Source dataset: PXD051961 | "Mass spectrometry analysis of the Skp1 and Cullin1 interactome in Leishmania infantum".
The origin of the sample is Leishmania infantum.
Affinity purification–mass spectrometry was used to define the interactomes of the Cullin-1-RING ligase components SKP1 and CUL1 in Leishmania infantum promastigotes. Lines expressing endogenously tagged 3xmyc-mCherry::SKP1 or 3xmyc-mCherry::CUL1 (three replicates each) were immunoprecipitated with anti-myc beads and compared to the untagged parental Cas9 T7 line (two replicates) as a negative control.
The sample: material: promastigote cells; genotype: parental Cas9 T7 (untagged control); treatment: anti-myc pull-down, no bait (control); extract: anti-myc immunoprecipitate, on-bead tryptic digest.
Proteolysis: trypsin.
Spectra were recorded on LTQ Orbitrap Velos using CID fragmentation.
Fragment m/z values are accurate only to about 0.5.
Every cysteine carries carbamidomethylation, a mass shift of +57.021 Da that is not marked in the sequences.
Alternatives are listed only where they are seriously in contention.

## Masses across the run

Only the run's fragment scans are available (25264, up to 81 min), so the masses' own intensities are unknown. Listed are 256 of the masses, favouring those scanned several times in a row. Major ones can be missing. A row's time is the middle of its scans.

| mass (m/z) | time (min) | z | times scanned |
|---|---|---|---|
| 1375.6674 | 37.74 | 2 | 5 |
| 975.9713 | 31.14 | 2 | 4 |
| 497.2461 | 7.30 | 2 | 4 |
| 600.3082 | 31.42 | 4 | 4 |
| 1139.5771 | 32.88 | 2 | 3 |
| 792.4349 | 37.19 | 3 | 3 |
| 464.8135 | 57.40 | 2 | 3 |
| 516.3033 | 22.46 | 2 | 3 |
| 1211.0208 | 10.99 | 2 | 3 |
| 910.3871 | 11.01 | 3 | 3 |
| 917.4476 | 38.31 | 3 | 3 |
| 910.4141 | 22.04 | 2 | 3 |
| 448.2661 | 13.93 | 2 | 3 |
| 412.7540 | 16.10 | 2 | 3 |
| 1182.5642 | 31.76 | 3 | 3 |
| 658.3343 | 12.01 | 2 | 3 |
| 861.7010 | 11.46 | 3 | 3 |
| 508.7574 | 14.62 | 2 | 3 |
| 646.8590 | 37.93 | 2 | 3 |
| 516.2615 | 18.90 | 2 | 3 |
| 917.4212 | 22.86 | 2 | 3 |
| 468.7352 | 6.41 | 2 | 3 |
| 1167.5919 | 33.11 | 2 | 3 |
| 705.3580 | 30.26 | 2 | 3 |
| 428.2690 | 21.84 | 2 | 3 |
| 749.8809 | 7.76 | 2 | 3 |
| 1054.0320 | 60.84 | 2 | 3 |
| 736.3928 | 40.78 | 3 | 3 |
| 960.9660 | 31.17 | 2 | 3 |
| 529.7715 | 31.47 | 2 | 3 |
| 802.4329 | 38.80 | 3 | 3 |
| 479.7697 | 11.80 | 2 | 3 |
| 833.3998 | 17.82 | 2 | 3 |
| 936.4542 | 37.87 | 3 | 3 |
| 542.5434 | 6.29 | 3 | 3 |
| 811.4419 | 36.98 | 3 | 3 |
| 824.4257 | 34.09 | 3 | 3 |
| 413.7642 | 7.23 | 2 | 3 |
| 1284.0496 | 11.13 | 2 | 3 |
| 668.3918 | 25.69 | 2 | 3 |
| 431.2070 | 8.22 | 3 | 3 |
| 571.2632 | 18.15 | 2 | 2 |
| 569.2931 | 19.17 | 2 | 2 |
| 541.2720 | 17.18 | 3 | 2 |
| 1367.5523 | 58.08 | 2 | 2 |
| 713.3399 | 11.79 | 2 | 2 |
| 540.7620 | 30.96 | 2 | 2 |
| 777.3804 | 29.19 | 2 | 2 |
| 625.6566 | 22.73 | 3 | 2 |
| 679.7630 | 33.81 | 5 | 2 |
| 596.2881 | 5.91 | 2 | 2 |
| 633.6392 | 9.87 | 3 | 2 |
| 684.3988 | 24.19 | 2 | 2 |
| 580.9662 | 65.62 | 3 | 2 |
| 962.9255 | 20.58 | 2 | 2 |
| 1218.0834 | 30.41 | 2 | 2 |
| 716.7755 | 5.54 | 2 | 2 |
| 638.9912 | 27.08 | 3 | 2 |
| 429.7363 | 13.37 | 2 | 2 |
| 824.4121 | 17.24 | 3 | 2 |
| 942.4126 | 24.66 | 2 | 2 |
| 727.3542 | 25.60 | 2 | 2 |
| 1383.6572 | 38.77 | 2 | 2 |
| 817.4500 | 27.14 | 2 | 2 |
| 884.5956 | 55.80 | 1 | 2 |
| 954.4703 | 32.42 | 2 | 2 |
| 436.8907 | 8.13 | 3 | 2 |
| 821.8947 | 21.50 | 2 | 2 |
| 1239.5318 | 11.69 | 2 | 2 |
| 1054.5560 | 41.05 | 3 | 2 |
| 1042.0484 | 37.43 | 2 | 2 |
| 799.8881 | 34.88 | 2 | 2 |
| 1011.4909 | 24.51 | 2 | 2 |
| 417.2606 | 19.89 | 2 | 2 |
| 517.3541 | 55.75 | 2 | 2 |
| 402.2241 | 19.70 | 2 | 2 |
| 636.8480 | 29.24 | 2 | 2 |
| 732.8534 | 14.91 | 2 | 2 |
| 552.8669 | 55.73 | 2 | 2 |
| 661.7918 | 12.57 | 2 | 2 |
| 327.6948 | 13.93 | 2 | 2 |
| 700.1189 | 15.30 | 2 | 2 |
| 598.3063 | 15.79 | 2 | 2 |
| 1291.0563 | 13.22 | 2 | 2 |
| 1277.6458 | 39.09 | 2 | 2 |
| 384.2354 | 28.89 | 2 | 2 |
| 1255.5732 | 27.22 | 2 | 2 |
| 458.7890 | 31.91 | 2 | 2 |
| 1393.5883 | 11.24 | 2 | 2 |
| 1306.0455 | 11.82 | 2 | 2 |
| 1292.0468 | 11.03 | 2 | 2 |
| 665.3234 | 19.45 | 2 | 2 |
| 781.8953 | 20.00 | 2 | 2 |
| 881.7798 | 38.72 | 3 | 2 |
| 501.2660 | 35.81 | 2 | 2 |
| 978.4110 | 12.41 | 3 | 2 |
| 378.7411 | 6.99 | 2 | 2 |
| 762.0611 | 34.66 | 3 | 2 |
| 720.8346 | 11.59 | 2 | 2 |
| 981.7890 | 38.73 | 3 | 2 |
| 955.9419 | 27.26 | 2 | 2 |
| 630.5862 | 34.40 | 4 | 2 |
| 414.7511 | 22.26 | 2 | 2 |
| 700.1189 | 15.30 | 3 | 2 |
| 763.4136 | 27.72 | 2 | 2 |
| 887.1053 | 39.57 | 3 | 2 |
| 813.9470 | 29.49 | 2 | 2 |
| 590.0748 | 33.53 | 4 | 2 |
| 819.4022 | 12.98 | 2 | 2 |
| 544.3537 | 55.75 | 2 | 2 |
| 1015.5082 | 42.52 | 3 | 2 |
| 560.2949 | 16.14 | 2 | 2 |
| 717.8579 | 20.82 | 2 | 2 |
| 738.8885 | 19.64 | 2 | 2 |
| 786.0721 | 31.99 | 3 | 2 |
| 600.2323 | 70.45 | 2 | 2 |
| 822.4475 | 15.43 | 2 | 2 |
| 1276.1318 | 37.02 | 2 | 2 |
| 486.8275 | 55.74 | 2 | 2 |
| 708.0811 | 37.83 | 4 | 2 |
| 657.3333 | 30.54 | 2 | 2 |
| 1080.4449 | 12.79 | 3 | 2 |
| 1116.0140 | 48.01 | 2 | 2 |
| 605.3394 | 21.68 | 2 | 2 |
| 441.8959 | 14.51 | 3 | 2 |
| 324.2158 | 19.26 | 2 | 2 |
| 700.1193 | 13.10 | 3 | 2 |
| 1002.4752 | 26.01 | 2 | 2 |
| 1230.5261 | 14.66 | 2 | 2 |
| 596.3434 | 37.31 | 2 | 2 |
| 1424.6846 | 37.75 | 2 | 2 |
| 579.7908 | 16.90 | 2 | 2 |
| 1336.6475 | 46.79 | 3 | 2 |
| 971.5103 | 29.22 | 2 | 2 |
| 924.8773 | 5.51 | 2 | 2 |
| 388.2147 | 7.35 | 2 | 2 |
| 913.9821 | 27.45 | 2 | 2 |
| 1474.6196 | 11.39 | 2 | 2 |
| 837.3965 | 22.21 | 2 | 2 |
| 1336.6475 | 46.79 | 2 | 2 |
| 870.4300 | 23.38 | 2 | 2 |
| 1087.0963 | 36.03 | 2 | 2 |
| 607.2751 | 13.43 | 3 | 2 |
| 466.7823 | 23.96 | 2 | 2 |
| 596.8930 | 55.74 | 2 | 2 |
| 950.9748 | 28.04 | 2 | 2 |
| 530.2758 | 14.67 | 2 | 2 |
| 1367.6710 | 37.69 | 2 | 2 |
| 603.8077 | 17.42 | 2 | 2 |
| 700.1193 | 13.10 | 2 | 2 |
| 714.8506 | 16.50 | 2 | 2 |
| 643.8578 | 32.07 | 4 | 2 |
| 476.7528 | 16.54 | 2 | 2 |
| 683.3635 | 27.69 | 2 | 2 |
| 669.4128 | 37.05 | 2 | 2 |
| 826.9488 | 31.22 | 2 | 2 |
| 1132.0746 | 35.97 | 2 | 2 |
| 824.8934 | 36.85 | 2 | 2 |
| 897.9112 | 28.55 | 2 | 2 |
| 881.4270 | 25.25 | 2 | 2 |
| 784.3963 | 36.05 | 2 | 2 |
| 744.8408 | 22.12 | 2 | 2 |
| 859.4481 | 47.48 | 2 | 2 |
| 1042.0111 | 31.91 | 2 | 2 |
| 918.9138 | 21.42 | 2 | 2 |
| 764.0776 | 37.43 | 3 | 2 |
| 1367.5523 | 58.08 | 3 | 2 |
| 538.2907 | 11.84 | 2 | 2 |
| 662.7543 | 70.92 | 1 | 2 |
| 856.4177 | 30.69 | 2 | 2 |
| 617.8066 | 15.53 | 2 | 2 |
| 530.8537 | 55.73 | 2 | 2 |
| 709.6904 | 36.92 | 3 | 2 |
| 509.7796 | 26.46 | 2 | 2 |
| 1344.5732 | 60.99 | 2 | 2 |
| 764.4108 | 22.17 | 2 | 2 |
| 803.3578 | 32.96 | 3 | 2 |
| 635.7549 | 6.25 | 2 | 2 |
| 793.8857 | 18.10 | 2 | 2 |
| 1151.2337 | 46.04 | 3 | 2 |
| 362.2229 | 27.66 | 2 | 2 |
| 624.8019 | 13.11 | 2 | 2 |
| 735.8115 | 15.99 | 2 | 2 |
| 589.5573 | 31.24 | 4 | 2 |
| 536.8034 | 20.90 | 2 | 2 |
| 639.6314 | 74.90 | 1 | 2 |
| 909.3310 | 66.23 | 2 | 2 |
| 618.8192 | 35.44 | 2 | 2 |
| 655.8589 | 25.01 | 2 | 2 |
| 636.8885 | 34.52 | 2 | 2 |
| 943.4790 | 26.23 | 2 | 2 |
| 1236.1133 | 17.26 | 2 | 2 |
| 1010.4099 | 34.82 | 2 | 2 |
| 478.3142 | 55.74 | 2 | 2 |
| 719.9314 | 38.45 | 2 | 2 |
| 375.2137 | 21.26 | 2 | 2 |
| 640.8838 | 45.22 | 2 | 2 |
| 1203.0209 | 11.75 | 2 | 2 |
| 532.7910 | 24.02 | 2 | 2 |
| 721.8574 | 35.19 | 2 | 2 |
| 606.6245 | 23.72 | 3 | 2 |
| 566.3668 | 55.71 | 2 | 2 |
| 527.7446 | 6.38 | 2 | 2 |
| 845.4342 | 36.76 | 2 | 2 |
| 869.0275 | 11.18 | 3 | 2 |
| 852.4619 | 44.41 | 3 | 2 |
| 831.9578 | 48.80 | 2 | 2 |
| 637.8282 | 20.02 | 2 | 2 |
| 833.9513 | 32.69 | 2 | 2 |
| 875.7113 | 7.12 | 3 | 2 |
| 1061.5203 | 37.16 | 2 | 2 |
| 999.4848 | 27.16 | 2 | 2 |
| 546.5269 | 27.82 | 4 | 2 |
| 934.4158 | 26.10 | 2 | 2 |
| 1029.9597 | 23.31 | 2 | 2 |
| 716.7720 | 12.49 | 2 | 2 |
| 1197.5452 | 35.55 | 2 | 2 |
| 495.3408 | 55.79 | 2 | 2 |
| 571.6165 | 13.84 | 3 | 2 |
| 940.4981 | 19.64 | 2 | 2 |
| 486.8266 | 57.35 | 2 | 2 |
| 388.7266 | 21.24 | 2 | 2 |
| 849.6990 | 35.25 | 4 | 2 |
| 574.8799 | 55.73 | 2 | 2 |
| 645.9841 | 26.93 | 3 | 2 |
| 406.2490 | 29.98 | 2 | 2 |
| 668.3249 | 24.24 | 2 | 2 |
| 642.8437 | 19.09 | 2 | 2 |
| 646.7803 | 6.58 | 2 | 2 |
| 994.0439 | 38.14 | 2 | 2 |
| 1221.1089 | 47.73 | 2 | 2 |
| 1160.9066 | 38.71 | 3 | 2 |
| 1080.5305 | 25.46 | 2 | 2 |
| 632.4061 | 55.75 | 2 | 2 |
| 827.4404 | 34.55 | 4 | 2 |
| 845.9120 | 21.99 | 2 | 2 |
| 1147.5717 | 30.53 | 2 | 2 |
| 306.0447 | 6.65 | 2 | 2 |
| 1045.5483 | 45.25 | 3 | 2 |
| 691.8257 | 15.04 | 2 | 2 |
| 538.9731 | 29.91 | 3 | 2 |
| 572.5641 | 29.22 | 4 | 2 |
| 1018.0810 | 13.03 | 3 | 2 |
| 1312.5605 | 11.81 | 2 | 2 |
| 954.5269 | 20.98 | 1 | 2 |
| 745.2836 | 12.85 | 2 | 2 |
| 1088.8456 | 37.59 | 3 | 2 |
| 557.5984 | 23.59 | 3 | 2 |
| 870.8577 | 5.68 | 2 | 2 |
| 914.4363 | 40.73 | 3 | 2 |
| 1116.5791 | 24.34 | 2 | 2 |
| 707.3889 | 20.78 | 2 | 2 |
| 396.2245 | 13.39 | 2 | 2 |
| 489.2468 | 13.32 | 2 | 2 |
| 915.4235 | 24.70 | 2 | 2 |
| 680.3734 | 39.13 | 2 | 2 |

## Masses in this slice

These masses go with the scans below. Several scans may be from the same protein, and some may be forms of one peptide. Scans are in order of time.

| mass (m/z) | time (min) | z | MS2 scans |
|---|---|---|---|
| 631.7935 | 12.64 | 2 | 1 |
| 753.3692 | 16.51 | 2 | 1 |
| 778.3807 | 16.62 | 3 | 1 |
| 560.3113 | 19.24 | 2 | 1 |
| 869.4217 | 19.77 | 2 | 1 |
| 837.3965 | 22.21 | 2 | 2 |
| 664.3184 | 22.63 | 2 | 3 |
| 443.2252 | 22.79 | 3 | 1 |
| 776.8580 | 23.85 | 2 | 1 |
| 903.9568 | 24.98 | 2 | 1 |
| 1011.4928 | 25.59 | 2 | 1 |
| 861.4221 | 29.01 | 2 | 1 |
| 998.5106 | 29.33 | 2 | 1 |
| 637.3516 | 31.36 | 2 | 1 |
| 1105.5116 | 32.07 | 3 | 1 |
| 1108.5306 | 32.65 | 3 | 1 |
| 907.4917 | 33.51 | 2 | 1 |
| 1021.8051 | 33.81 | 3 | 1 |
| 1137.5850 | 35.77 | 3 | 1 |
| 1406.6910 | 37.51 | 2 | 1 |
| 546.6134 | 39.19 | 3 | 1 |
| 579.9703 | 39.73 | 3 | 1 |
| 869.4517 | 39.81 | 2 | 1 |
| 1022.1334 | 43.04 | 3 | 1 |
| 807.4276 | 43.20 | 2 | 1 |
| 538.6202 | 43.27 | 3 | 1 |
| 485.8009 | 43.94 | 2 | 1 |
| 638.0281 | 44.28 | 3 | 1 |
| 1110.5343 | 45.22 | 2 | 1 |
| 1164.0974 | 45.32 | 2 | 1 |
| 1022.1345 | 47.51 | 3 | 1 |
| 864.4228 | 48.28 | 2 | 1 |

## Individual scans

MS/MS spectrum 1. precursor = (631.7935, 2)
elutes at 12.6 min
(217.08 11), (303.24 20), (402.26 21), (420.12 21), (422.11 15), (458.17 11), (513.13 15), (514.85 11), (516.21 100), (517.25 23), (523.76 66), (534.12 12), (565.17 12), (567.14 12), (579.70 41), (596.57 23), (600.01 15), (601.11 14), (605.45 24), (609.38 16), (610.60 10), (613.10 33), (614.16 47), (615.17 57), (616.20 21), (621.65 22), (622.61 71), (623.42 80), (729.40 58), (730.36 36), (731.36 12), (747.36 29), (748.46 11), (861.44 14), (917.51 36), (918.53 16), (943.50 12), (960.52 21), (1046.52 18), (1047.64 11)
Suggested sequence: SEEGMNVNVQR
Estimated confidence: very strong
Other possibilities: none
Peak annotations: 217.08 is b(2), 303.24 is y(2), 402.26 is y(3), 516.21 is y(4), 517.25 is y(4) isotope, 523.76 is y(9)^2, 534.12 is b(5), 622.61 is p-H2O^2, 729.40 is y(6), 747.36 is b(7), 748.46 is b(7) isotope, 861.44 is b(8), 917.51 is y(8), 918.53 is y(8) isotope, 943.50 is b(9)-NH3, 960.52 is b(9), 1046.52 is y(9), 1047.64 is y(9) isotope

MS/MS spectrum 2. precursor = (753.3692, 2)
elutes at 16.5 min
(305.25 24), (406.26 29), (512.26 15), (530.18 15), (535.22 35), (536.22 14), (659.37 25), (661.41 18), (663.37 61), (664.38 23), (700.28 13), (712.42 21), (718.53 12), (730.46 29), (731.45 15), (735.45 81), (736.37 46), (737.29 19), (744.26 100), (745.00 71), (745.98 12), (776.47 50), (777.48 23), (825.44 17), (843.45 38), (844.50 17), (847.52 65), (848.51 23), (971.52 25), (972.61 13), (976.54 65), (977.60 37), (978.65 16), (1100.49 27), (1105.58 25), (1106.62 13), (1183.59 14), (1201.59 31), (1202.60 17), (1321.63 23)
Suggested sequence: LADTEEALQETSAK
Estimated confidence: very strong
Other possibilities: none
Peak annotations: 305.25 is y(3), 406.26 is y(4), 512.26 is b(5)-H2O, 530.18 is b(5), 535.22 is y(5), 536.22 is y(5) isotope, 659.37 is b(6), 661.41 is y(12)^2, 663.37 is y(6), 664.38 is y(6) isotope, 712.42 is b(7)-H2O, 730.46 is b(7), 731.45 is b(7) isotope, 744.26 is p-H2O^2, 776.47 is y(7), 777.48 is y(7) isotope, 825.44 is b(8)-H2O, 843.45 is b(8), 844.50 is b(8) isotope, 847.52 is y(8), 848.51 is y(8) isotope, 971.52 is b(9), 972.61 is b(9) isotope, 976.54 is y(9), 977.60 is y(9) isotope, 1100.49 is b(10), 1105.58 is y(10), 1106.62 is y(10) isotope, 1183.59 is b(11)-H2O, 1201.59 is b(11), 1202.60 is b(11) isotope, 1321.63 is y(12)

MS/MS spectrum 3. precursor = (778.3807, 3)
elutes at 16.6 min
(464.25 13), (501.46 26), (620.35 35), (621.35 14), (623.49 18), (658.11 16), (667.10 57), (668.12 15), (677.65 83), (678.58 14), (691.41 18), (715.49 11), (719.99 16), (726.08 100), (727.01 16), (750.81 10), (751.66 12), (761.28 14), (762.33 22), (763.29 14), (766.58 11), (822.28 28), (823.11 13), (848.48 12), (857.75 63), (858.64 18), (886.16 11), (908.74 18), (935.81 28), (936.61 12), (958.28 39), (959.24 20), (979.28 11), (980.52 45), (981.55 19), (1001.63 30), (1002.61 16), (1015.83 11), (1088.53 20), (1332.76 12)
Suggested sequence: ASPYPQHAGAPPASPAAAAGVSSDR
Estimated confidence: very strong
Other possibilities: none
Peak annotations: 464.25 is y(4), 501.46 is y(11)^2, 620.35 is y(6), 621.35 is y(6) isotope, 623.49 is b(13)^2, 658.11 is b(14)-H2O^2, 667.10 is b(14)^2, 677.65 is y(15)^2, 691.41 is y(7), 715.49 is b(15)^2, 726.08 is y(23)^3, 750.81 is b(16)^2, 762.33 is y(8), 763.29 is y(8) isotope, 822.28 is b(18)^2, 848.48 is b(19)-H2O^2, 857.75 is b(19)^2, 886.16 is b(20)^2, 935.81 is b(21)^2, 958.28 is y(21)^2, 979.28 is b(22)^2, 980.52 is b(10), 981.55 is b(10) isotope, 1001.63 is y(11), 1002.61 is y(11) isotope, 1332.76 is b(14)

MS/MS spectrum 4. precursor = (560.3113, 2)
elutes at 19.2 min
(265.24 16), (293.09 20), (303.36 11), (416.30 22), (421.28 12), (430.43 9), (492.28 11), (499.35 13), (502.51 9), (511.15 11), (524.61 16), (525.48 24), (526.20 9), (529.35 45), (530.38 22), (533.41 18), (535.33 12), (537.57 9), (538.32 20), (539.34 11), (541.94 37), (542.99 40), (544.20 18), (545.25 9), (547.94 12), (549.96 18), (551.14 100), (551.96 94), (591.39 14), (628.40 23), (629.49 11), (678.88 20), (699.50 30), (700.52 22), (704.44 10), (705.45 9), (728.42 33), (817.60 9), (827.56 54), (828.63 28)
Suggested sequence: YEGAAVLIQR
Estimated confidence: very strong
Other possibilities: none
Peak annotations: 265.24 is a(2), 293.09 is b(2), 303.36 is y(2), 416.30 is y(3), 421.28 is b(4), 492.28 is b(5), 529.35 is y(4), 551.14 is p-H2O^2, 591.39 is b(6), 628.40 is y(5), 629.49 is y(5) isotope, 699.50 is y(6), 704.44 is b(7), 817.60 is b(8), 827.56 is y(8), 828.63 is y(8) isotope

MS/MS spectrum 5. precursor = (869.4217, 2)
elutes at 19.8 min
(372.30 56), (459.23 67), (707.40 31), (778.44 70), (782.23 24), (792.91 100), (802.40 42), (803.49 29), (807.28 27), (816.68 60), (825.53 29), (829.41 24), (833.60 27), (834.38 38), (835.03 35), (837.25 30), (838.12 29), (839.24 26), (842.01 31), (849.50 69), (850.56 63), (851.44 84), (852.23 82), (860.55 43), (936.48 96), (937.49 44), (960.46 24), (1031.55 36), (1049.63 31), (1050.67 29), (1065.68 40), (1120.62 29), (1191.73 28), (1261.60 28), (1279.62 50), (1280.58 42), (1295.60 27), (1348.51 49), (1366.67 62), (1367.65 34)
Suggested sequence: SSDSAVAALSAAM(ox)TSPQK
Estimated confidence: very strong
Other possibilities: none
Peak annotations: 372.30 is y(3), 459.23 is y(4), 707.40 is y(6), 778.44 is y(7), 802.40 is b(9), 849.50 is y(8), 860.55 is p-H2O^2, 936.48 is y(9), 937.49 is y(9) isotope, 960.46 is b(11), 1031.55 is b(12), 1049.63 is y(10), 1120.62 is y(11), 1191.73 is y(12), 1261.60 is b(14)-H2O, 1279.62 is b(14), 1280.58 is b(14) isotope, 1366.67 is b(15), 1367.65 is b(15) isotope

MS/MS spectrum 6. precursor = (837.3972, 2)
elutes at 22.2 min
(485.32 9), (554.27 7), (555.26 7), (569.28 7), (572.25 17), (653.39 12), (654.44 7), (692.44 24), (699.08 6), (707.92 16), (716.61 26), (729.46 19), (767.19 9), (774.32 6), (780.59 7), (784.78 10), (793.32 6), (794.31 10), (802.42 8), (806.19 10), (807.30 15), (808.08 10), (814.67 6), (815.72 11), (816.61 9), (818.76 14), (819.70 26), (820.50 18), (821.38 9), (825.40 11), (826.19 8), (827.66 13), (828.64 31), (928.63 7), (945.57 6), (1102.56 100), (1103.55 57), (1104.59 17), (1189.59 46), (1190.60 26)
Suggested sequence: IENQSPYLCTSSFK
Estimated confidence: strong
Other possibilities: none
Peak annotations: 485.32 is b(4), 554.27 is b(5)-H2O, 555.26 is b(5)-NH3, 569.28 is y(5), 572.25 is b(5), 716.61 is y(12)^2, 729.46 is y(6), 825.40 is y(7)-NH3, 828.64 is p-H2O^2, 945.57 is b(8), 1102.56 is y(9), 1103.55 is y(9) isotope, 1189.59 is y(10), 1190.60 is y(10) isotope

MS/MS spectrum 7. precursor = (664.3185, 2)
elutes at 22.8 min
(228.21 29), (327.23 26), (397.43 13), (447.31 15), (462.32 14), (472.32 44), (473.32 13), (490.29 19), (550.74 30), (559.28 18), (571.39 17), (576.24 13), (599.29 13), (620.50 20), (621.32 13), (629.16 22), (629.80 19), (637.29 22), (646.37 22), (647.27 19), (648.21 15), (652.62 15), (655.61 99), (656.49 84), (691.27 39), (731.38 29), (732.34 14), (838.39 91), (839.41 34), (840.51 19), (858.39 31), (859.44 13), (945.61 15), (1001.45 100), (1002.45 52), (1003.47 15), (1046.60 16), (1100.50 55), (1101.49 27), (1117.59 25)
Suggested sequence: INVYFDESAGGR
Estimated confidence: very strong
Other possibilities: none
Peak annotations: 228.21 is b(2), 327.23 is b(3), 447.31 is y(5), 462.32 is a(4), 472.32 is b(4)-H2O, 490.29 is b(4), 550.74 is y(10)^2, 559.28 is y(6)-NH3, 576.24 is y(6), 637.29 is b(5), 655.61 is p-H2O^2, 691.27 is y(7), 838.39 is y(8), 839.41 is y(8) isotope, 1001.45 is y(9), 1002.45 is y(9) isotope, 1100.50 is y(10), 1101.49 is y(10) isotope

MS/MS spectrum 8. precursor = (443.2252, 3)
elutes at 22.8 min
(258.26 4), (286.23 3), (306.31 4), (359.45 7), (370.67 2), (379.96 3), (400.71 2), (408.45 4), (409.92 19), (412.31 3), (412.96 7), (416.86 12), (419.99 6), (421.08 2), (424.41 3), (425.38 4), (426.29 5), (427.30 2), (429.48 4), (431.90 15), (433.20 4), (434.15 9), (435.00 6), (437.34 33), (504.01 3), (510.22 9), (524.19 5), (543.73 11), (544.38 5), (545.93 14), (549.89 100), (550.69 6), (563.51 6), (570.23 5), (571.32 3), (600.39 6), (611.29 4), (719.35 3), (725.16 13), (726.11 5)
Suggested sequence: RVGEQFTGMFR
Estimated confidence: strong
Other possibilities: none
Peak annotations: 306.31 is y(5)^2, 409.92 is b(7)^2, 437.34 is p-H2O^3, 510.22 is y(4), 570.23 is b(5), 611.29 is y(5)

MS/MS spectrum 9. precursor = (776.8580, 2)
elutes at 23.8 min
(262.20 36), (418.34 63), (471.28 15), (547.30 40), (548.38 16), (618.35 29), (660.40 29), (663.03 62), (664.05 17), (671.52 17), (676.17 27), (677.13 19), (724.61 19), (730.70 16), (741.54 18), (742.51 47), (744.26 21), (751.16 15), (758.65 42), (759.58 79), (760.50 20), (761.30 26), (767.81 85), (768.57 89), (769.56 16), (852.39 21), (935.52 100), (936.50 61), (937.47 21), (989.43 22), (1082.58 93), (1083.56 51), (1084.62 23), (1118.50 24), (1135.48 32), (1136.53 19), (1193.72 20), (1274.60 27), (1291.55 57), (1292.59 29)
Suggested sequence: LDNQFCDLEGVSR
Estimated confidence: very strong
Other possibilities: none
Peak annotations: 262.20 is y(2), 418.34 is y(4), 471.28 is b(4), 547.30 is y(5), 548.38 is y(5) isotope, 618.35 is b(5), 660.40 is y(6), 663.03 is y(11)^2, 761.30 is b(6)-NH3, 767.81 is p-H2O^2, 935.52 is y(8), 936.50 is y(8) isotope, 989.43 is b(8)-NH3, 1082.58 is y(9), 1083.56 is y(9) isotope, 1118.50 is b(9)-NH3, 1135.48 is b(9), 1136.53 is b(9) isotope, 1274.60 is b(11)-NH3, 1291.55 is b(11), 1292.59 is b(11) isotope

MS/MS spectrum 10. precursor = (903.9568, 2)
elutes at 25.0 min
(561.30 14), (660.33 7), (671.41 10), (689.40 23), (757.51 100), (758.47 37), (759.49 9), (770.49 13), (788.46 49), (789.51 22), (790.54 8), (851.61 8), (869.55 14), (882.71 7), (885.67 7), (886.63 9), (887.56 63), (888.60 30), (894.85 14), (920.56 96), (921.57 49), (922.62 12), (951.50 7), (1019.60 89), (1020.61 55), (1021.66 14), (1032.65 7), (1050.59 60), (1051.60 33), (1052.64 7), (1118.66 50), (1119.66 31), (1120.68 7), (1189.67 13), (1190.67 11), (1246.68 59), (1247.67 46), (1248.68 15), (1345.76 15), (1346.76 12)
Suggested sequence: FGDAAVGAVVYPSAETPR
Estimated confidence: strong
Other possibilities: none
Peak annotations: 561.30 is b(6), 660.33 is y(6), 671.41 is b(8)-H2O, 689.40 is b(8), 757.51 is y(7), 758.47 is y(7) isotope, 770.49 is b(9)-H2O, 788.46 is b(9), 789.51 is b(9) isotope, 869.55 is b(10)-H2O, 887.56 is b(10), 888.60 is b(10) isotope, 894.85 is p-H2O^2, 920.56 is y(8), 921.57 is y(8) isotope, 1019.60 is y(9), 1020.61 is y(9) isotope, 1032.65 is b(11)-H2O, 1050.59 is b(11), 1051.60 is b(11) isotope, 1118.66 is y(10), 1119.66 is y(10) isotope, 1189.67 is y(11), 1190.67 is y(11) isotope, 1246.68 is y(12), 1247.67 is y(12) isotope, 1345.76 is y(13), 1346.76 is y(13) isotope

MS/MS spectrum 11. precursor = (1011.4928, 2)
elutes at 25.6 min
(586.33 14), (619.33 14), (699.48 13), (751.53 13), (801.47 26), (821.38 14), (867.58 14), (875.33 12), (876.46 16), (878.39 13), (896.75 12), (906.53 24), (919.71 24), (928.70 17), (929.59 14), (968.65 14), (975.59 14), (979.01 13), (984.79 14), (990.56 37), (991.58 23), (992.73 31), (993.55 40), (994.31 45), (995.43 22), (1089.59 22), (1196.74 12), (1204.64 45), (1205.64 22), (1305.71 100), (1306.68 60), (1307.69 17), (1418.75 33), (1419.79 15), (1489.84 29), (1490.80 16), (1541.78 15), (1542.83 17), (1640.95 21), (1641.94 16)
Suggested sequence: TATCVAITDVNAEDEATLK
Estimated confidence: strong
Other possibilities: none
Peak annotations: 586.33 is b(6)-H2O, 699.48 is b(7)-H2O, 801.47 is b(8)-NH3, 875.33 is y(16)^2, 876.46 is y(8), 990.56 is y(9), 991.58 is y(9) isotope, 1089.59 is y(10), 1204.64 is y(11), 1205.64 is y(11) isotope, 1305.71 is y(12), 1306.68 is y(12) isotope, 1418.75 is y(13), 1419.79 is y(13) isotope, 1489.84 is y(14), 1490.80 is y(14) isotope

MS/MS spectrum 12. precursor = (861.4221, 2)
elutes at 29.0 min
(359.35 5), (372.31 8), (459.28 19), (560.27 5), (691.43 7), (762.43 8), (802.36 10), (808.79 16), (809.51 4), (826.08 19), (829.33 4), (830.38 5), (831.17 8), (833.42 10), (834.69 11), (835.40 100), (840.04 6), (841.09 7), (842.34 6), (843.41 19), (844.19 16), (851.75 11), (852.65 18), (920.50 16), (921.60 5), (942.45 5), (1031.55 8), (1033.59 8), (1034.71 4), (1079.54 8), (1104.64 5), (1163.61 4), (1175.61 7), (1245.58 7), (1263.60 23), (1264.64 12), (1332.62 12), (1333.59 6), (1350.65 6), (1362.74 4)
Relative to scan 5, the neutral mass is about 16.00 Da lighter. Recurring here: scan 5's b(9), b(12), y(3) and y(4). Shifted by that mass: that scan's b(14) to 1263.60, b(15) to 1350.65, y(6) to 691.43, y(7) to 762.43, y(8) to 833.42.
Suggested sequence: SSDSAVAALSAAMTSPQK
Estimated confidence: very strong
Other possibilities: none
Peak annotations: 372.31 is y(3), 459.28 is y(4), 560.27 is y(5), 691.43 is y(6), 762.43 is y(7), 802.36 is b(9), 833.42 is y(8), 852.65 is p-H2O^2, 920.50 is y(9), 921.60 is y(9) isotope, 942.45 is b(11)-H2O, 1031.55 is b(12), 1033.59 is y(10), 1034.71 is y(10) isotope, 1104.64 is y(11), 1175.61 is y(12), 1245.58 is b(14)-H2O, 1263.60 is b(14), 1264.64 is b(14) isotope, 1332.62 is b(15)-H2O, 1333.59 is b(15)-H2O isotope, 1350.65 is b(15)

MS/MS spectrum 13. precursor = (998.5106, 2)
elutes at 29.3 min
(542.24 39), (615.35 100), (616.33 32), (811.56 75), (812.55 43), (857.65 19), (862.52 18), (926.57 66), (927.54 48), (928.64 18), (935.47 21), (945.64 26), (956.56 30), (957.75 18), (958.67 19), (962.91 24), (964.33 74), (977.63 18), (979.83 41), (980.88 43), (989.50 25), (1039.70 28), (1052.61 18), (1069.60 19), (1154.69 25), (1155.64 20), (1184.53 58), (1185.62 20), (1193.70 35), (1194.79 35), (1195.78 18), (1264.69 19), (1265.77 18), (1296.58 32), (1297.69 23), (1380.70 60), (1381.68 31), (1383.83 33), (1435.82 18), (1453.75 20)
Suggested sequence: IGQLDENADIDPVPEITR with an M+1 precursor
Estimated confidence: strong
Other possibilities: none
Peak annotations: 615.35 is y(5), 616.33 is y(5) isotope, 811.56 is y(7), 812.55 is y(7) isotope, 926.57 is y(8), 927.54 is y(8) isotope, 956.56 is b(9), 957.75 is b(9) isotope, 1039.70 is y(9), 1052.61 is b(10)-NH3, 1069.60 is b(10), 1154.69 is y(10), 1155.64 is y(10) isotope, 1184.53 is b(11), 1185.62 is b(11) isotope, 1264.69 is b(12)-NH3, 1265.77 is b(12)-NH3 isotope, 1380.70 is b(13), 1381.68 is b(13) isotope

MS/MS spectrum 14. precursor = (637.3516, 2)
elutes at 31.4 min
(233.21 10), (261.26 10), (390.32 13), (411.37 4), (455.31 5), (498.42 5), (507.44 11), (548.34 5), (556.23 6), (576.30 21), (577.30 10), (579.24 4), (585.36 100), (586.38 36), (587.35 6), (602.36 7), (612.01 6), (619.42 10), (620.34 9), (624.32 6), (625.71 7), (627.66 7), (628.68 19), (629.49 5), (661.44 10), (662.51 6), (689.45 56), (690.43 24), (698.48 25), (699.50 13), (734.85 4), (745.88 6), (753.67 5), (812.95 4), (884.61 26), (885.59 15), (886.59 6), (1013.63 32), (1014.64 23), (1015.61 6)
Suggested sequence: FIEWIPNNIK
Estimated confidence: very strong
Other possibilities: none
Peak annotations: 233.21 is a(2), 261.26 is b(2), 390.32 is b(3), 498.42 is y(8)-H2O^2, 507.44 is y(8)^2, 548.34 is a(4), 576.30 is b(4), 577.30 is b(4) isotope, 585.36 is y(5), 586.38 is y(5) isotope, 628.68 is p-H2O^2, 661.44 is a(5), 689.45 is b(5), 690.43 is b(5) isotope, 698.48 is y(6), 699.50 is y(6) isotope, 884.61 is y(7), 885.59 is y(7) isotope, 1013.63 is y(8)

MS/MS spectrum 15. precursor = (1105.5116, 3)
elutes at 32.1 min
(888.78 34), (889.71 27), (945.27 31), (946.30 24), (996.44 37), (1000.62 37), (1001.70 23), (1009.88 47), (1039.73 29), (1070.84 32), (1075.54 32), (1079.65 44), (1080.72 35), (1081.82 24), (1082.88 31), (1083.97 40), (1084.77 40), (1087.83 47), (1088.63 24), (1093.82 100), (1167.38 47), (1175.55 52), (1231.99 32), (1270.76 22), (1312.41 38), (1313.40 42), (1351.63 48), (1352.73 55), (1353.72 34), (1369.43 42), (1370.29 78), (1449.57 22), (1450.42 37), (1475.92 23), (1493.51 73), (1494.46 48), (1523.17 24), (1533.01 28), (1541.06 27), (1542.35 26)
Suggested sequence: EAESCDCLQGFQ(deam)LSHSLGGGTGSGM(ox)GTLLISK
Estimated confidence: weak
Other possibilities: EAESCDCLQGFQLSHSLGGGTGSGM(ox)GTLLISK with an M+1 precursor (very weak); EAESCDCLQ(deam)GFQLSHSLGGGTGSGM(ox)GTLLISK (very weak)
Peak annotations, taking the likeliest candidate: 888.78 is y(19)^2, 945.27 is y(20)^2, 1009.88 is y(21)^2, 1039.73 is b(19)^2, 1079.65 is y(11), 1080.72 is y(11) isotope, 1175.55 is y(24)^2, 1231.99 is y(25)^2, 1312.41 is y(26)^2, 1351.63 is y(15), 1449.57 is y(28)^2, 1475.92 is b(29)-H2O^2, 1493.51 is y(29)^2, 1541.06 is b(30)^2

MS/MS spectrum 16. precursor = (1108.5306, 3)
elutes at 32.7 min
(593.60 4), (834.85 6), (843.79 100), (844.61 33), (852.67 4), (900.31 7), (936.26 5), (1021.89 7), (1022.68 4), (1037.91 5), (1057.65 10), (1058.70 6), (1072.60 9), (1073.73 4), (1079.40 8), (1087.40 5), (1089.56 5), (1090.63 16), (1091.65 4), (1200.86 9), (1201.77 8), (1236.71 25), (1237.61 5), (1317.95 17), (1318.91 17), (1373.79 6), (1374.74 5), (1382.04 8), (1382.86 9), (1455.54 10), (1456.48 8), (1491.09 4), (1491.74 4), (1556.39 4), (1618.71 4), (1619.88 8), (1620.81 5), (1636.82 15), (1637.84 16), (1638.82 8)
Suggested sequence: VLEAFQYADENGDAIPCGWKPGQ(deam)PTLDTTK with an M+1 precursor
Estimated confidence: weak
Other possibilities: VLEAFQYADEN(deam)GDAIPCGWKPGQPTLDTTK with an M+1 precursor (very weak)
Peak annotations, taking the likeliest candidate: 843.79 is y(15)^2, 900.31 is y(16)^2, 936.26 is y(17)^2, 1021.89 is y(19)^2, 1200.86 is y(22)^2 or b(22)-H2O^2, 1236.71 is y(23)^2, 1317.95 is y(24)^2, 1382.04 is y(25)^2, 1455.54 is y(26)^2, 1491.09 is y(27)^2, 1618.71 is b(15)-H2O, 1636.82 is b(15), 1637.84 is b(15) isotope

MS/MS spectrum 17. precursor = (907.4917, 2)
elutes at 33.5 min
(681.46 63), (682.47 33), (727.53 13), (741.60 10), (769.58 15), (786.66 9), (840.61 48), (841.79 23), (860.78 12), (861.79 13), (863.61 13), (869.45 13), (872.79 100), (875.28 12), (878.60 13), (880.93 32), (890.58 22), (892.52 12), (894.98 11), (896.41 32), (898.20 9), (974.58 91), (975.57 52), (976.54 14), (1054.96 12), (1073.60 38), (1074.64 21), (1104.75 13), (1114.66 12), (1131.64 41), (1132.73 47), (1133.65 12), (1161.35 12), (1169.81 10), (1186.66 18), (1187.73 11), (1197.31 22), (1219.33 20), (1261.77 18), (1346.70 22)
Suggested sequence: IGALLCIVPQDTISADK
Estimated confidence: strong
Other possibilities: none
Peak annotations: 741.60 is b(7), 840.61 is b(8), 841.79 is b(8) isotope, 974.58 is y(9), 975.57 is y(9) isotope, 1073.60 is y(10), 1074.64 is y(10) isotope, 1186.66 is y(11), 1187.73 is y(11) isotope, 1346.70 is y(12)

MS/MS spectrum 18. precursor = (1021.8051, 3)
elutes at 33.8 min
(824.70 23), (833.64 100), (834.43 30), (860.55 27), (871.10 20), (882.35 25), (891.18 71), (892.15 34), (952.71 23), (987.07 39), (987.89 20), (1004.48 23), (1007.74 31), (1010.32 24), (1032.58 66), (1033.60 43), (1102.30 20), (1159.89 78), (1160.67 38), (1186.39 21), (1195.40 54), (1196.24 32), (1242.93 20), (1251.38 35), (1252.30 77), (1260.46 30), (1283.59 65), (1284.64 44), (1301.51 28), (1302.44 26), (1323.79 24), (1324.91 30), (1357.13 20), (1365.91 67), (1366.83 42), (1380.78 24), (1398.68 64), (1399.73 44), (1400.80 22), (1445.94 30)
Suggested sequence: FWEVIADEHGVDPTGSYQGDSDLQLER
Estimated confidence: very strong
Other possibilities: none
Peak annotations: 833.64 is y(15)^2, 860.55 is y(7), 871.10 is b(16)^2, 891.18 is y(16)^2, 952.71 is b(17)^2, 1032.58 is y(9), 1033.60 is y(9) isotope, 1102.30 is y(20)^2, 1159.89 is y(21)^2, 1160.67 is y(10), 1195.40 is y(22)^2, 1260.46 is b(23)^2, 1283.59 is b(11), 1284.64 is b(11) isotope, 1301.51 is y(24)^2, 1323.79 is y(11), 1365.91 is y(25)^2, 1380.78 is b(25)^2 or b(12)-H2O, 1398.68 is b(12), 1399.73 is b(12) isotope

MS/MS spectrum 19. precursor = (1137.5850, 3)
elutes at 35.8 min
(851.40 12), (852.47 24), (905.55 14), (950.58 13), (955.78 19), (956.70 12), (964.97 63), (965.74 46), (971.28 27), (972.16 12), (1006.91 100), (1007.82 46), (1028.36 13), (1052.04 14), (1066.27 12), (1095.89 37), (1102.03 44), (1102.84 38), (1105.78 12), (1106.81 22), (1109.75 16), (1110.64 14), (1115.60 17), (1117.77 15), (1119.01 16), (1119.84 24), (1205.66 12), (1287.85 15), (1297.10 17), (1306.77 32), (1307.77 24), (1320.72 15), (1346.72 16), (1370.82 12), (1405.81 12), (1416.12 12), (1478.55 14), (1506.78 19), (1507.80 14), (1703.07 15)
Suggested sequence: unidentified

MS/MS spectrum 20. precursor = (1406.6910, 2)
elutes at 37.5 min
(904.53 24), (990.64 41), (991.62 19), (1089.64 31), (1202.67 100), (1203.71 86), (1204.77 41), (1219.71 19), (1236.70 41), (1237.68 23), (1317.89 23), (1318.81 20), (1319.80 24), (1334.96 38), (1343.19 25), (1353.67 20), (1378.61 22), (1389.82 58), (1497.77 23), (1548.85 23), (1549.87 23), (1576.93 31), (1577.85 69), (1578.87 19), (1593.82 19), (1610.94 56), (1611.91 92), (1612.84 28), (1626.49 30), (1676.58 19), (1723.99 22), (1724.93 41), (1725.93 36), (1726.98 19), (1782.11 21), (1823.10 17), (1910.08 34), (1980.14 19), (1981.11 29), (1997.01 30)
Suggested sequence: AGPYGQLFRPDNFIFGQSGAGNNWAK
Estimated confidence: strong
Other possibilities: none
Peak annotations: 904.53 is y(9), 990.64 is b(9), 991.62 is b(9) isotope, 1089.64 is y(11), 1202.67 is b(11), 1203.71 is b(11) isotope, 1219.71 is y(12)-NH3, 1236.70 is y(12), 1237.68 is y(12) isotope, 1576.93 is b(14), 1593.82 is y(15)-NH3, 1610.94 is y(15), 1723.99 is b(15), 1725.93 is y(16), 1726.98 is y(16) isotope, 1823.10 is y(17)

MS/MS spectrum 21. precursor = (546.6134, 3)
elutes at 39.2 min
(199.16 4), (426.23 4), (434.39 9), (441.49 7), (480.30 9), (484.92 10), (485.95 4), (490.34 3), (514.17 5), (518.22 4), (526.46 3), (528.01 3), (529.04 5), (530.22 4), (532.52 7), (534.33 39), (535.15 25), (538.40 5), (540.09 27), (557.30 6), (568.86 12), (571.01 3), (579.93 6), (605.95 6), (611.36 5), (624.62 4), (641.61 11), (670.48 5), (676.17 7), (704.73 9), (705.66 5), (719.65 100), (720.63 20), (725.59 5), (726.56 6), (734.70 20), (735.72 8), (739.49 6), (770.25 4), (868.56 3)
Suggested sequence: GLSVAELTQQMFDAK
Estimated confidence: very strong
Other possibilities: none
Peak annotations: 434.39 is y(7)^2, 480.30 is y(4), 484.92 is y(8)^2, 557.30 is b(6), 579.93 is b(11)^2, 605.95 is y(10)^2, 611.36 is y(5), 641.61 is y(11)^2, 670.48 is b(7), 734.70 is y(13)^2, 739.49 is y(6)

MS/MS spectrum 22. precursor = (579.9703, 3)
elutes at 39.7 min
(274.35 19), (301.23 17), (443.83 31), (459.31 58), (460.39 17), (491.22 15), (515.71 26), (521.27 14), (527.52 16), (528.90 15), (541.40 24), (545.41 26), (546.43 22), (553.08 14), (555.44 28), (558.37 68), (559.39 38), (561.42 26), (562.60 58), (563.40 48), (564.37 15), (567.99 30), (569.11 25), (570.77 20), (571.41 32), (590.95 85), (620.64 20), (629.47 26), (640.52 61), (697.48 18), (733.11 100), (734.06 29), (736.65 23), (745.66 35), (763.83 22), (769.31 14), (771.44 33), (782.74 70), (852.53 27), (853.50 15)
Suggested sequence: TFGFQTAVEQAVNAVR
Estimated confidence: strong
Other possibilities: none
Peak annotations: 274.35 is y(2), 443.83 is y(8)^2, 459.31 is y(4), 460.39 is y(4) isotope, 491.22 is b(9)^2, 528.90 is y(10)^2, 541.40 is y(5)-NH3, 555.44 is b(10)^2, 558.37 is y(5), 590.95 is b(11)^2, 629.47 is y(6), 640.52 is b(12)^2, 697.48 is b(13)^2, 733.11 is b(14)^2, 745.66 is y(14)^2, 782.74 is b(15)^2, 852.53 is b(8), 853.50 is b(8) isotope

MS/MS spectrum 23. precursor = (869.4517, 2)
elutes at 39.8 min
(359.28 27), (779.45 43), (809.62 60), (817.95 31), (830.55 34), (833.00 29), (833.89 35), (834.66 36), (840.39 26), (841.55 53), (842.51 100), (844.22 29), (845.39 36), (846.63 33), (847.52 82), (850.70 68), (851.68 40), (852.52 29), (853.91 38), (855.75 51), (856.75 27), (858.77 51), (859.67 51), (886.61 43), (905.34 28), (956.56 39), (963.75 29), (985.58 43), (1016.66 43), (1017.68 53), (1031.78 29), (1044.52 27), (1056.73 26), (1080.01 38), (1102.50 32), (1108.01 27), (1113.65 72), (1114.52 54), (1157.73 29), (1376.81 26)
Suggested sequence: TFGFQTAVEQAVNAVR
Estimated confidence: strong
Other possibilities: none
Peak annotations: 886.61 is y(8), 985.58 is y(9), 1056.73 is y(10), 1157.73 is y(11), 1376.81 is b(13)-NH3

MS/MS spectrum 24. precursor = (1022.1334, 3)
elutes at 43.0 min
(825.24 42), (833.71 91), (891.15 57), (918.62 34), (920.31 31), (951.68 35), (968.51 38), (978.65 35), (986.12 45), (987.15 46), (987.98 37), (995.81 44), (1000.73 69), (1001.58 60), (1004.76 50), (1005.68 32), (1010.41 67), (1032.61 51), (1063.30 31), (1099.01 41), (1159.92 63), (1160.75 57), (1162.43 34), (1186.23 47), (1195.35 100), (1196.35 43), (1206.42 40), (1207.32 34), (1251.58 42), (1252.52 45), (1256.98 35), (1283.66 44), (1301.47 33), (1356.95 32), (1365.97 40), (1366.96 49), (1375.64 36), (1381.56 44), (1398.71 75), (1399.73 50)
Suggested sequence: FWEVIADEHGVDPTGSYQ(deam)GDSDLQLER
Estimated confidence: weak
Other possibilities: FWEVIADEHGVDPTGSYQGDSDLQLER with an M+1 precursor (very weak)
Deamidation and a 13C precursor both add about 1 Da.
Peak annotations, taking the likeliest candidate: 1032.61 is y(9), 1159.92 is y(21)^2, 1252.52 is y(23)^2, 1283.66 is b(11), 1381.56 is b(25)^2, 1398.71 is b(12), 1399.73 is b(12) isotope

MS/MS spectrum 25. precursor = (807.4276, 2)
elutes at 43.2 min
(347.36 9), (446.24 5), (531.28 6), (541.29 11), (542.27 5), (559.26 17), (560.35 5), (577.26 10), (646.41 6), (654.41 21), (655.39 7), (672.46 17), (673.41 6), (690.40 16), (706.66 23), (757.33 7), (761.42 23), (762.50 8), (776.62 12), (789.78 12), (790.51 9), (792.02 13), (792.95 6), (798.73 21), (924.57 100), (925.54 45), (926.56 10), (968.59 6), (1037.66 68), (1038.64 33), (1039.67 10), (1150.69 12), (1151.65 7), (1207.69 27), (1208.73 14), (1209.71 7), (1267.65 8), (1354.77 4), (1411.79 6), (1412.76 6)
Suggested sequence: TTGFGLIYDDLASLK
Estimated confidence: very strong
Other possibilities: none
Peak annotations: 347.36 is y(3), 446.24 is b(5)-H2O, 531.28 is y(5), 559.26 is b(6)-H2O, 577.26 is b(6), 646.41 is y(6), 672.46 is b(7)-H2O, 690.40 is b(7), 706.66 is y(13)^2, 761.42 is y(7), 762.50 is y(7) isotope, 798.73 is p-H2O^2, 924.57 is y(8), 925.54 is y(8) isotope, 968.59 is b(9), 1037.66 is y(9), 1038.64 is y(9) isotope, 1150.69 is y(10), 1151.65 is y(10) isotope, 1207.69 is y(11), 1208.73 is y(11) isotope, 1267.65 is b(12), 1411.79 is y(13), 1412.76 is y(13) isotope

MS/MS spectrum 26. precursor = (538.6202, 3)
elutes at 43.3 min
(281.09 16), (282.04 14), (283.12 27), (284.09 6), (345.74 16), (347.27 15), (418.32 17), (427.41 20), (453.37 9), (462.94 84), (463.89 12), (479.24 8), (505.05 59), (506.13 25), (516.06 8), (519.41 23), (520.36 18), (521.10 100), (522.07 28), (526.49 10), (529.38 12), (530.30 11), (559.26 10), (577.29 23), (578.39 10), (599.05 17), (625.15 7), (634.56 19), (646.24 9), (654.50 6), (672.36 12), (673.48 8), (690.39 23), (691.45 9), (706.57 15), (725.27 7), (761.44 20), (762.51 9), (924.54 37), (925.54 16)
Same neutral mass as scan 25, in a different charge state and at about the same time. Recurring here: that scan's b(6), b(7), y(3), y(7), y(8) and y(13)^2.
Suggested sequence: TTGFGLIYDDLASLK
Estimated confidence: very strong
Other possibilities: none
Peak annotations: 345.74 is b(7)^2, 347.27 is y(3), 418.32 is y(4), 427.41 is b(8)^2, 462.94 is y(8)^2, 519.41 is y(9)^2, 559.26 is b(6)-H2O, 577.29 is b(6), 578.39 is b(6) isotope, 599.05 is b(11)^2, 625.15 is b(12)-H2O^2, 634.56 is b(12)^2, 672.36 is b(7)-H2O, 690.39 is b(7), 691.45 is b(7) isotope, 706.57 is y(13)^2, 725.27 is b(14)-H2O^2, 761.44 is y(7), 762.51 is y(7) isotope, 924.54 is y(8), 925.54 is y(8) isotope

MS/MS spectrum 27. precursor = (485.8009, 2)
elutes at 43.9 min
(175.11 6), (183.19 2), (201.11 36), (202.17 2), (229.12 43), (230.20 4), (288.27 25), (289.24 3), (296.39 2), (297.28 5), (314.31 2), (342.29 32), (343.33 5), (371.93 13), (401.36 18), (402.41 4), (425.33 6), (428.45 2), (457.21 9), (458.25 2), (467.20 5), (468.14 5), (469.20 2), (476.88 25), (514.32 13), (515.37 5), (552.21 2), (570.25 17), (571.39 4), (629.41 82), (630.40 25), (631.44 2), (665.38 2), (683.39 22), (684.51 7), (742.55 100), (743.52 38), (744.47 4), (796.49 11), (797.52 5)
Suggested sequence: DILEIVIR
Estimated confidence: moderate
Other possibilities: DILEVIIR (very weak)
The peaks leave doubt about the order of one residue pair.
Peak annotations, taking the likeliest candidate: 175.11 is y(1), 201.11 is a(2), 229.12 is b(2), 288.27 is y(2), 314.31 is a(3), 342.29 is b(3), 371.93 is y(6)^2, 428.45 is y(7)^2, 476.88 is p-H2O^2, 629.41 is y(5), 630.40 is y(5) isotope, 665.38 is b(6)-H2O, 683.39 is b(6), 684.51 is b(6) isotope, 742.55 is y(6), 743.52 is y(6) isotope, 796.49 is b(7), 797.52 is b(7) isotope

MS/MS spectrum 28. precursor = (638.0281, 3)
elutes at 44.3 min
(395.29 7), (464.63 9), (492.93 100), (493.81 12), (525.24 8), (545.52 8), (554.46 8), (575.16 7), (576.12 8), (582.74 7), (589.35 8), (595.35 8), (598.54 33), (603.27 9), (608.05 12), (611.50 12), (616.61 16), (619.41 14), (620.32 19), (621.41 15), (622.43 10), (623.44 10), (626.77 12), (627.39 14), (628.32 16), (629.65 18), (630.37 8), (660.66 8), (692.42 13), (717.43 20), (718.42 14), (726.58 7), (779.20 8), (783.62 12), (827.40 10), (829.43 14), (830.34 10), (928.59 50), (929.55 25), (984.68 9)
Suggested sequence: APTLWFLVPGIGAQGGSLK
Estimated confidence: strong
Other possibilities: none
Peak annotations: 492.93 is y(11)^2, 589.35 is y(6), 598.54 is b(11)^2, 626.77 is b(12)^2, 717.43 is y(8), 726.58 is b(14)^2, 783.62 is b(16)^2, 827.40 is b(17)^2, 829.43 is b(7), 928.59 is b(8), 929.55 is b(8) isotope, 984.68 is y(11)

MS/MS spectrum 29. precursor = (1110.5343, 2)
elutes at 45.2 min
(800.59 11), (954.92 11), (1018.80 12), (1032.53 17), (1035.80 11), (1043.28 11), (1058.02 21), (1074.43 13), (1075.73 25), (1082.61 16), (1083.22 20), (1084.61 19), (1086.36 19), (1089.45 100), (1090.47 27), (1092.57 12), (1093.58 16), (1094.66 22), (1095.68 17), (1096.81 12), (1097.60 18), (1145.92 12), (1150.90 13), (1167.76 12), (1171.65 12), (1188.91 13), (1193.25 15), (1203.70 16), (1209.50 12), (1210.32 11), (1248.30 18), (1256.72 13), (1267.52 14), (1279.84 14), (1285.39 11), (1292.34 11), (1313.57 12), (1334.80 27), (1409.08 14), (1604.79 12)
Suggested sequence: no reliable match

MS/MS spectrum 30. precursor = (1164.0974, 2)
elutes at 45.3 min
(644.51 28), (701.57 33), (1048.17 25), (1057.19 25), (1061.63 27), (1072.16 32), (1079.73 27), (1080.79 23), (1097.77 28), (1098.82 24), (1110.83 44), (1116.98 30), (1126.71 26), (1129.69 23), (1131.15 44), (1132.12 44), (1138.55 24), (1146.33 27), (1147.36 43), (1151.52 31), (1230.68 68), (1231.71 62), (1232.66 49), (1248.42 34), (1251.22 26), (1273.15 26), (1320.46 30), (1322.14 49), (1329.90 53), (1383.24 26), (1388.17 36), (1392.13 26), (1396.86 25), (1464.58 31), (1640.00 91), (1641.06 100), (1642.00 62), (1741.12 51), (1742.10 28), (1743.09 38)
Suggested sequence: ETQVETPNVVWEDVGGLLDVK
Estimated confidence: strong
Other possibilities: none
Peak annotations: 644.51 is y(6), 701.57 is y(7), 1079.73 is b(10)-H2O, 1080.79 is b(10)-H2O isotope, 1097.77 is b(10), 1230.68 is y(11), 1231.71 is y(11) isotope, 1329.90 is y(12), 1640.00 is y(15), 1641.06 is y(15) isotope, 1741.12 is y(16), 1742.10 is y(16) isotope

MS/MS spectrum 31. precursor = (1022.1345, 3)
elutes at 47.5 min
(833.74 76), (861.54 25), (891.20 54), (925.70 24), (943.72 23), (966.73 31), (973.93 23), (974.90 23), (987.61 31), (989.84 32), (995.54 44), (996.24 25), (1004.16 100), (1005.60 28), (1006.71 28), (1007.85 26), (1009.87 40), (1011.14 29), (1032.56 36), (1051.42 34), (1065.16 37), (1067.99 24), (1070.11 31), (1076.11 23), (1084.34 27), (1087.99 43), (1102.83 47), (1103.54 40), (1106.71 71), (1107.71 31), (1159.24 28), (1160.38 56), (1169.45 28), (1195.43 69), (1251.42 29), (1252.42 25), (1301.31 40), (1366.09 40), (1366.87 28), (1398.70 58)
Against scan 18, the neutral mass is about 0.99 Da heavier. Recurring here: that scan's b(12), y(9), y(15)^2, y(16)^2, y(21)^2, y(22)^2 and y(25)^2.
Suggested sequence: FWEVIADEHGVDPTGSYQ(deam)GDSDLQLER
Estimated confidence: weak
Other possibilities: FWEVIADEHGVDPTGSYQGDSDLQLER with an M+1 precursor (very weak)
Deamidation and a 13C precursor both add about 1 Da.
Peak annotations, taking the likeliest candidate: 833.74 is y(15)^2, 861.54 is b(7), 891.20 is y(16)^2, 943.72 is b(17)-H2O^2, 1032.56 is y(9), 1102.83 is y(20)^2 or b(20)^2, 1160.38 is y(21)^2, 1195.43 is y(22)^2, 1366.09 is y(25)^2, 1398.70 is b(12)

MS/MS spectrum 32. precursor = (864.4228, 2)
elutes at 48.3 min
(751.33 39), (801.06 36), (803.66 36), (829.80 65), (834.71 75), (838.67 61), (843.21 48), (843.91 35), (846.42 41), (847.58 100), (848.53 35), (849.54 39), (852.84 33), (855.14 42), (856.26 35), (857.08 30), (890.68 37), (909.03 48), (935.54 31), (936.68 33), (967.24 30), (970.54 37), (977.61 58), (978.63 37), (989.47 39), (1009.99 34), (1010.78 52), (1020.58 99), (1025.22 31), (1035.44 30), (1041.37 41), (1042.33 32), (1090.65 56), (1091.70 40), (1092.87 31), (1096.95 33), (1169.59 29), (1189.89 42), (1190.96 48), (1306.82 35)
Suggested sequence: CNFSEISSMLADLIK
Estimated confidence: strong
Other possibilities: none
Peak annotations: 751.33 is b(6), 803.66 is y(7), 890.68 is y(8), 977.61 is y(9), 978.63 is y(9) isotope, 1090.65 is y(10), 1091.70 is y(10) isotope, 1169.59 is b(10), 1306.82 is y(12)

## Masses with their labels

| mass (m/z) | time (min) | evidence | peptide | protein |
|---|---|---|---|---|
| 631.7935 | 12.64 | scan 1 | SEEGMNVNVQR | 60S_ribosomal_protein_L13_-_putative (A0A6L0XVC3) |
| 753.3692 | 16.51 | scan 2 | LADTEEALQETSAK | Putative kinesin (A4HX43) |
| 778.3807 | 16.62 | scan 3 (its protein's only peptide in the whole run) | ASPYPQHAGAPPASPAAAAGVSSDR | Uncharacterized protein (A4HTL0) (rests on one peptide) |
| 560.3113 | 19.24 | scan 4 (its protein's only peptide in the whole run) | YEGAAVLIQR | Hypothetical_protein_-_conserved (A0A6L0X9L5) (rests on one peptide) |
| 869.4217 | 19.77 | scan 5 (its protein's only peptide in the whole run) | SSDSAVAALSAAM(ox)TSPQK | Histone H1 (Q8T9R3) (rests on one peptide) |
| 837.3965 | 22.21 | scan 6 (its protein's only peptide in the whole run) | IENQSPYLCTSSFK | Ubiquitin-2_like_Rad60_SUMO-like_-_putative (A0A6L0XI26) (rests on one peptide) |
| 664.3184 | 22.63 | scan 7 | INVYFDESAGGR | a variant or close relative of Tubulin beta chain (A0A6L0WTB9) |
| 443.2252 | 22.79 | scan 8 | RVGEQFTGMFR | Tubulin beta chain (A0A6L0WTB9) |
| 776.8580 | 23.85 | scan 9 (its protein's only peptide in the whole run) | LDNQFCDLEGVSR | Paraflagellar_rod_component_-_putative (A0A6L0XPB4) (rests on one peptide) |
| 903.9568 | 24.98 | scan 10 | FGDAAVGAVVYPSAETPR | 60S_ribosomal_protein_L13_-_putative (A0A6L0XVC3) |
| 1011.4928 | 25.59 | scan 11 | TATCVAITDVNAEDEATLK | 60S ribosomal protein L7a (A4HT78) |
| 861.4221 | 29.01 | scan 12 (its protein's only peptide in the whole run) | SSDSAVAALSAAMTSPQK | Histone H1 (Q8T9R3) (rests on one peptide) |
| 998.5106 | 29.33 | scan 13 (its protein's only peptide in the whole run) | IGQLDENADIDPVPEITR with an M+1 precursor | Transitional_endoplasmic_reticulum_ATPase_-_putative (A0A6L0XTS2) (rests on one peptide) |
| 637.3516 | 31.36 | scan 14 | FIEWIPNNIK | Tubulin beta chain (A0A6L0WTB9) |
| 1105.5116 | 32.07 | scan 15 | EAESCDCLQGFQ(deam)LSHSLGGGTGSGM(ox)GTLLISK (uncertain) | Tubulin beta chain (A0A6L0WTB9), if the peptide is right |
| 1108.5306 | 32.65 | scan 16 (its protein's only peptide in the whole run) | VLEAFQYADENGDAIPCGWKPGQ(deam)PTLDTTK with an M+1 precursor (uncertain) | thioredoxin-dependent peroxiredoxin (A4I041) (rests on one peptide) |
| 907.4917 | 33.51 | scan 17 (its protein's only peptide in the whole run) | IGALLCIVPQDTISADK | AMP-binding_enzyme_-_putative (A0A6L0XKV3) (rests on one peptide) |
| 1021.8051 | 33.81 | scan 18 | FWEVIADEHGVDPTGSYQGDSDLQLER | a variant or close relative of Tubulin beta chain (A0A6L0WTB9) |
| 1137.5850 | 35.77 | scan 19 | unassigned | - |
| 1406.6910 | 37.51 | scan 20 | AGPYGQLFRPDNFIFGQSGAGNNWAK | Tubulin beta chain (A0A6L0WTB9) |
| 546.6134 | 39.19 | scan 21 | GLSVAELTQQMFDAK | Tubulin beta chain (A0A6L0WTB9) |
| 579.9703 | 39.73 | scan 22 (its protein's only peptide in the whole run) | TFGFQTAVEQAVNAVR | pfk (rests on one peptide) |
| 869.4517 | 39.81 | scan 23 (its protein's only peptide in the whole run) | TFGFQTAVEQAVNAVR | pfk (rests on one peptide) |
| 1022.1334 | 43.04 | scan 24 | FWEVIADEHGVDPTGSYQ(deam)GDSDLQLER (only a guess) | a variant or close relative of Tubulin beta chain (A0A6L0WTB9), if the peptide is right |
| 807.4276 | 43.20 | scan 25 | TTGFGLIYDDLASLK | 40S ribosomal protein S24 (A0A6L0XTF9) |
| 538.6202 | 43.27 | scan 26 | TTGFGLIYDDLASLK | 40S ribosomal protein S24 (A0A6L0XTF9) |
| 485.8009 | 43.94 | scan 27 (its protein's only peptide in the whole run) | DILEIVIR (uncertain) | R-SNARE_protein_-_putative (A0A6L0XRZ6), if the peptide is right (rests on one peptide) |
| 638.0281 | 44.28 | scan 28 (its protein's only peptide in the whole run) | APTLWFLVPGIGAQGGSLK | Orotidine 5'-phosphate decarboxylase (A0A6L0X0X4) (rests on one peptide) |
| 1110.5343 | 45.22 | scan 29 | unassigned | - |
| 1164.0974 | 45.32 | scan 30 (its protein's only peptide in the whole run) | ETQVETPNVVWEDVGGLLDVK | Transitional_endoplasmic_reticulum_ATPase_-_putative (A0A6L0XTS2) (rests on one peptide) |
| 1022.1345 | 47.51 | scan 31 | FWEVIADEHGVDPTGSYQ(deam)GDSDLQLER (uncertain) | a variant or close relative of Tubulin beta chain (A0A6L0WTB9), if the peptide is right |
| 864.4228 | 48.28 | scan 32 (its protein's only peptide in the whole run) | CNFSEISSMLADLIK | RNA helicase (A4HSE3) (rests on one peptide) |

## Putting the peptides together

- Scans 1 and 10: 2 peptides of 60S_ribosomal_protein_L13_-_putative (LINF_290032300, A0A6L0XVC3). These scans cover residues 110-120 and 158-175 of its 220 residues.
- Scans 7, 8, 14, 18, 20 and 21: 6 peptides of Tubulin beta chain (LINF_080017700, A0A6L0WTB9) or of its close relatives. Scans 15, 24 and 31 may belong here too.
- Scans 13 and 30: 2 peptides of Transitional_endoplasmic_reticulum_ATPase_-_putative (LINF_360019800, A0A6L0XTS2). These scans cover residues 456-476 and 703-720 of its 784 residues.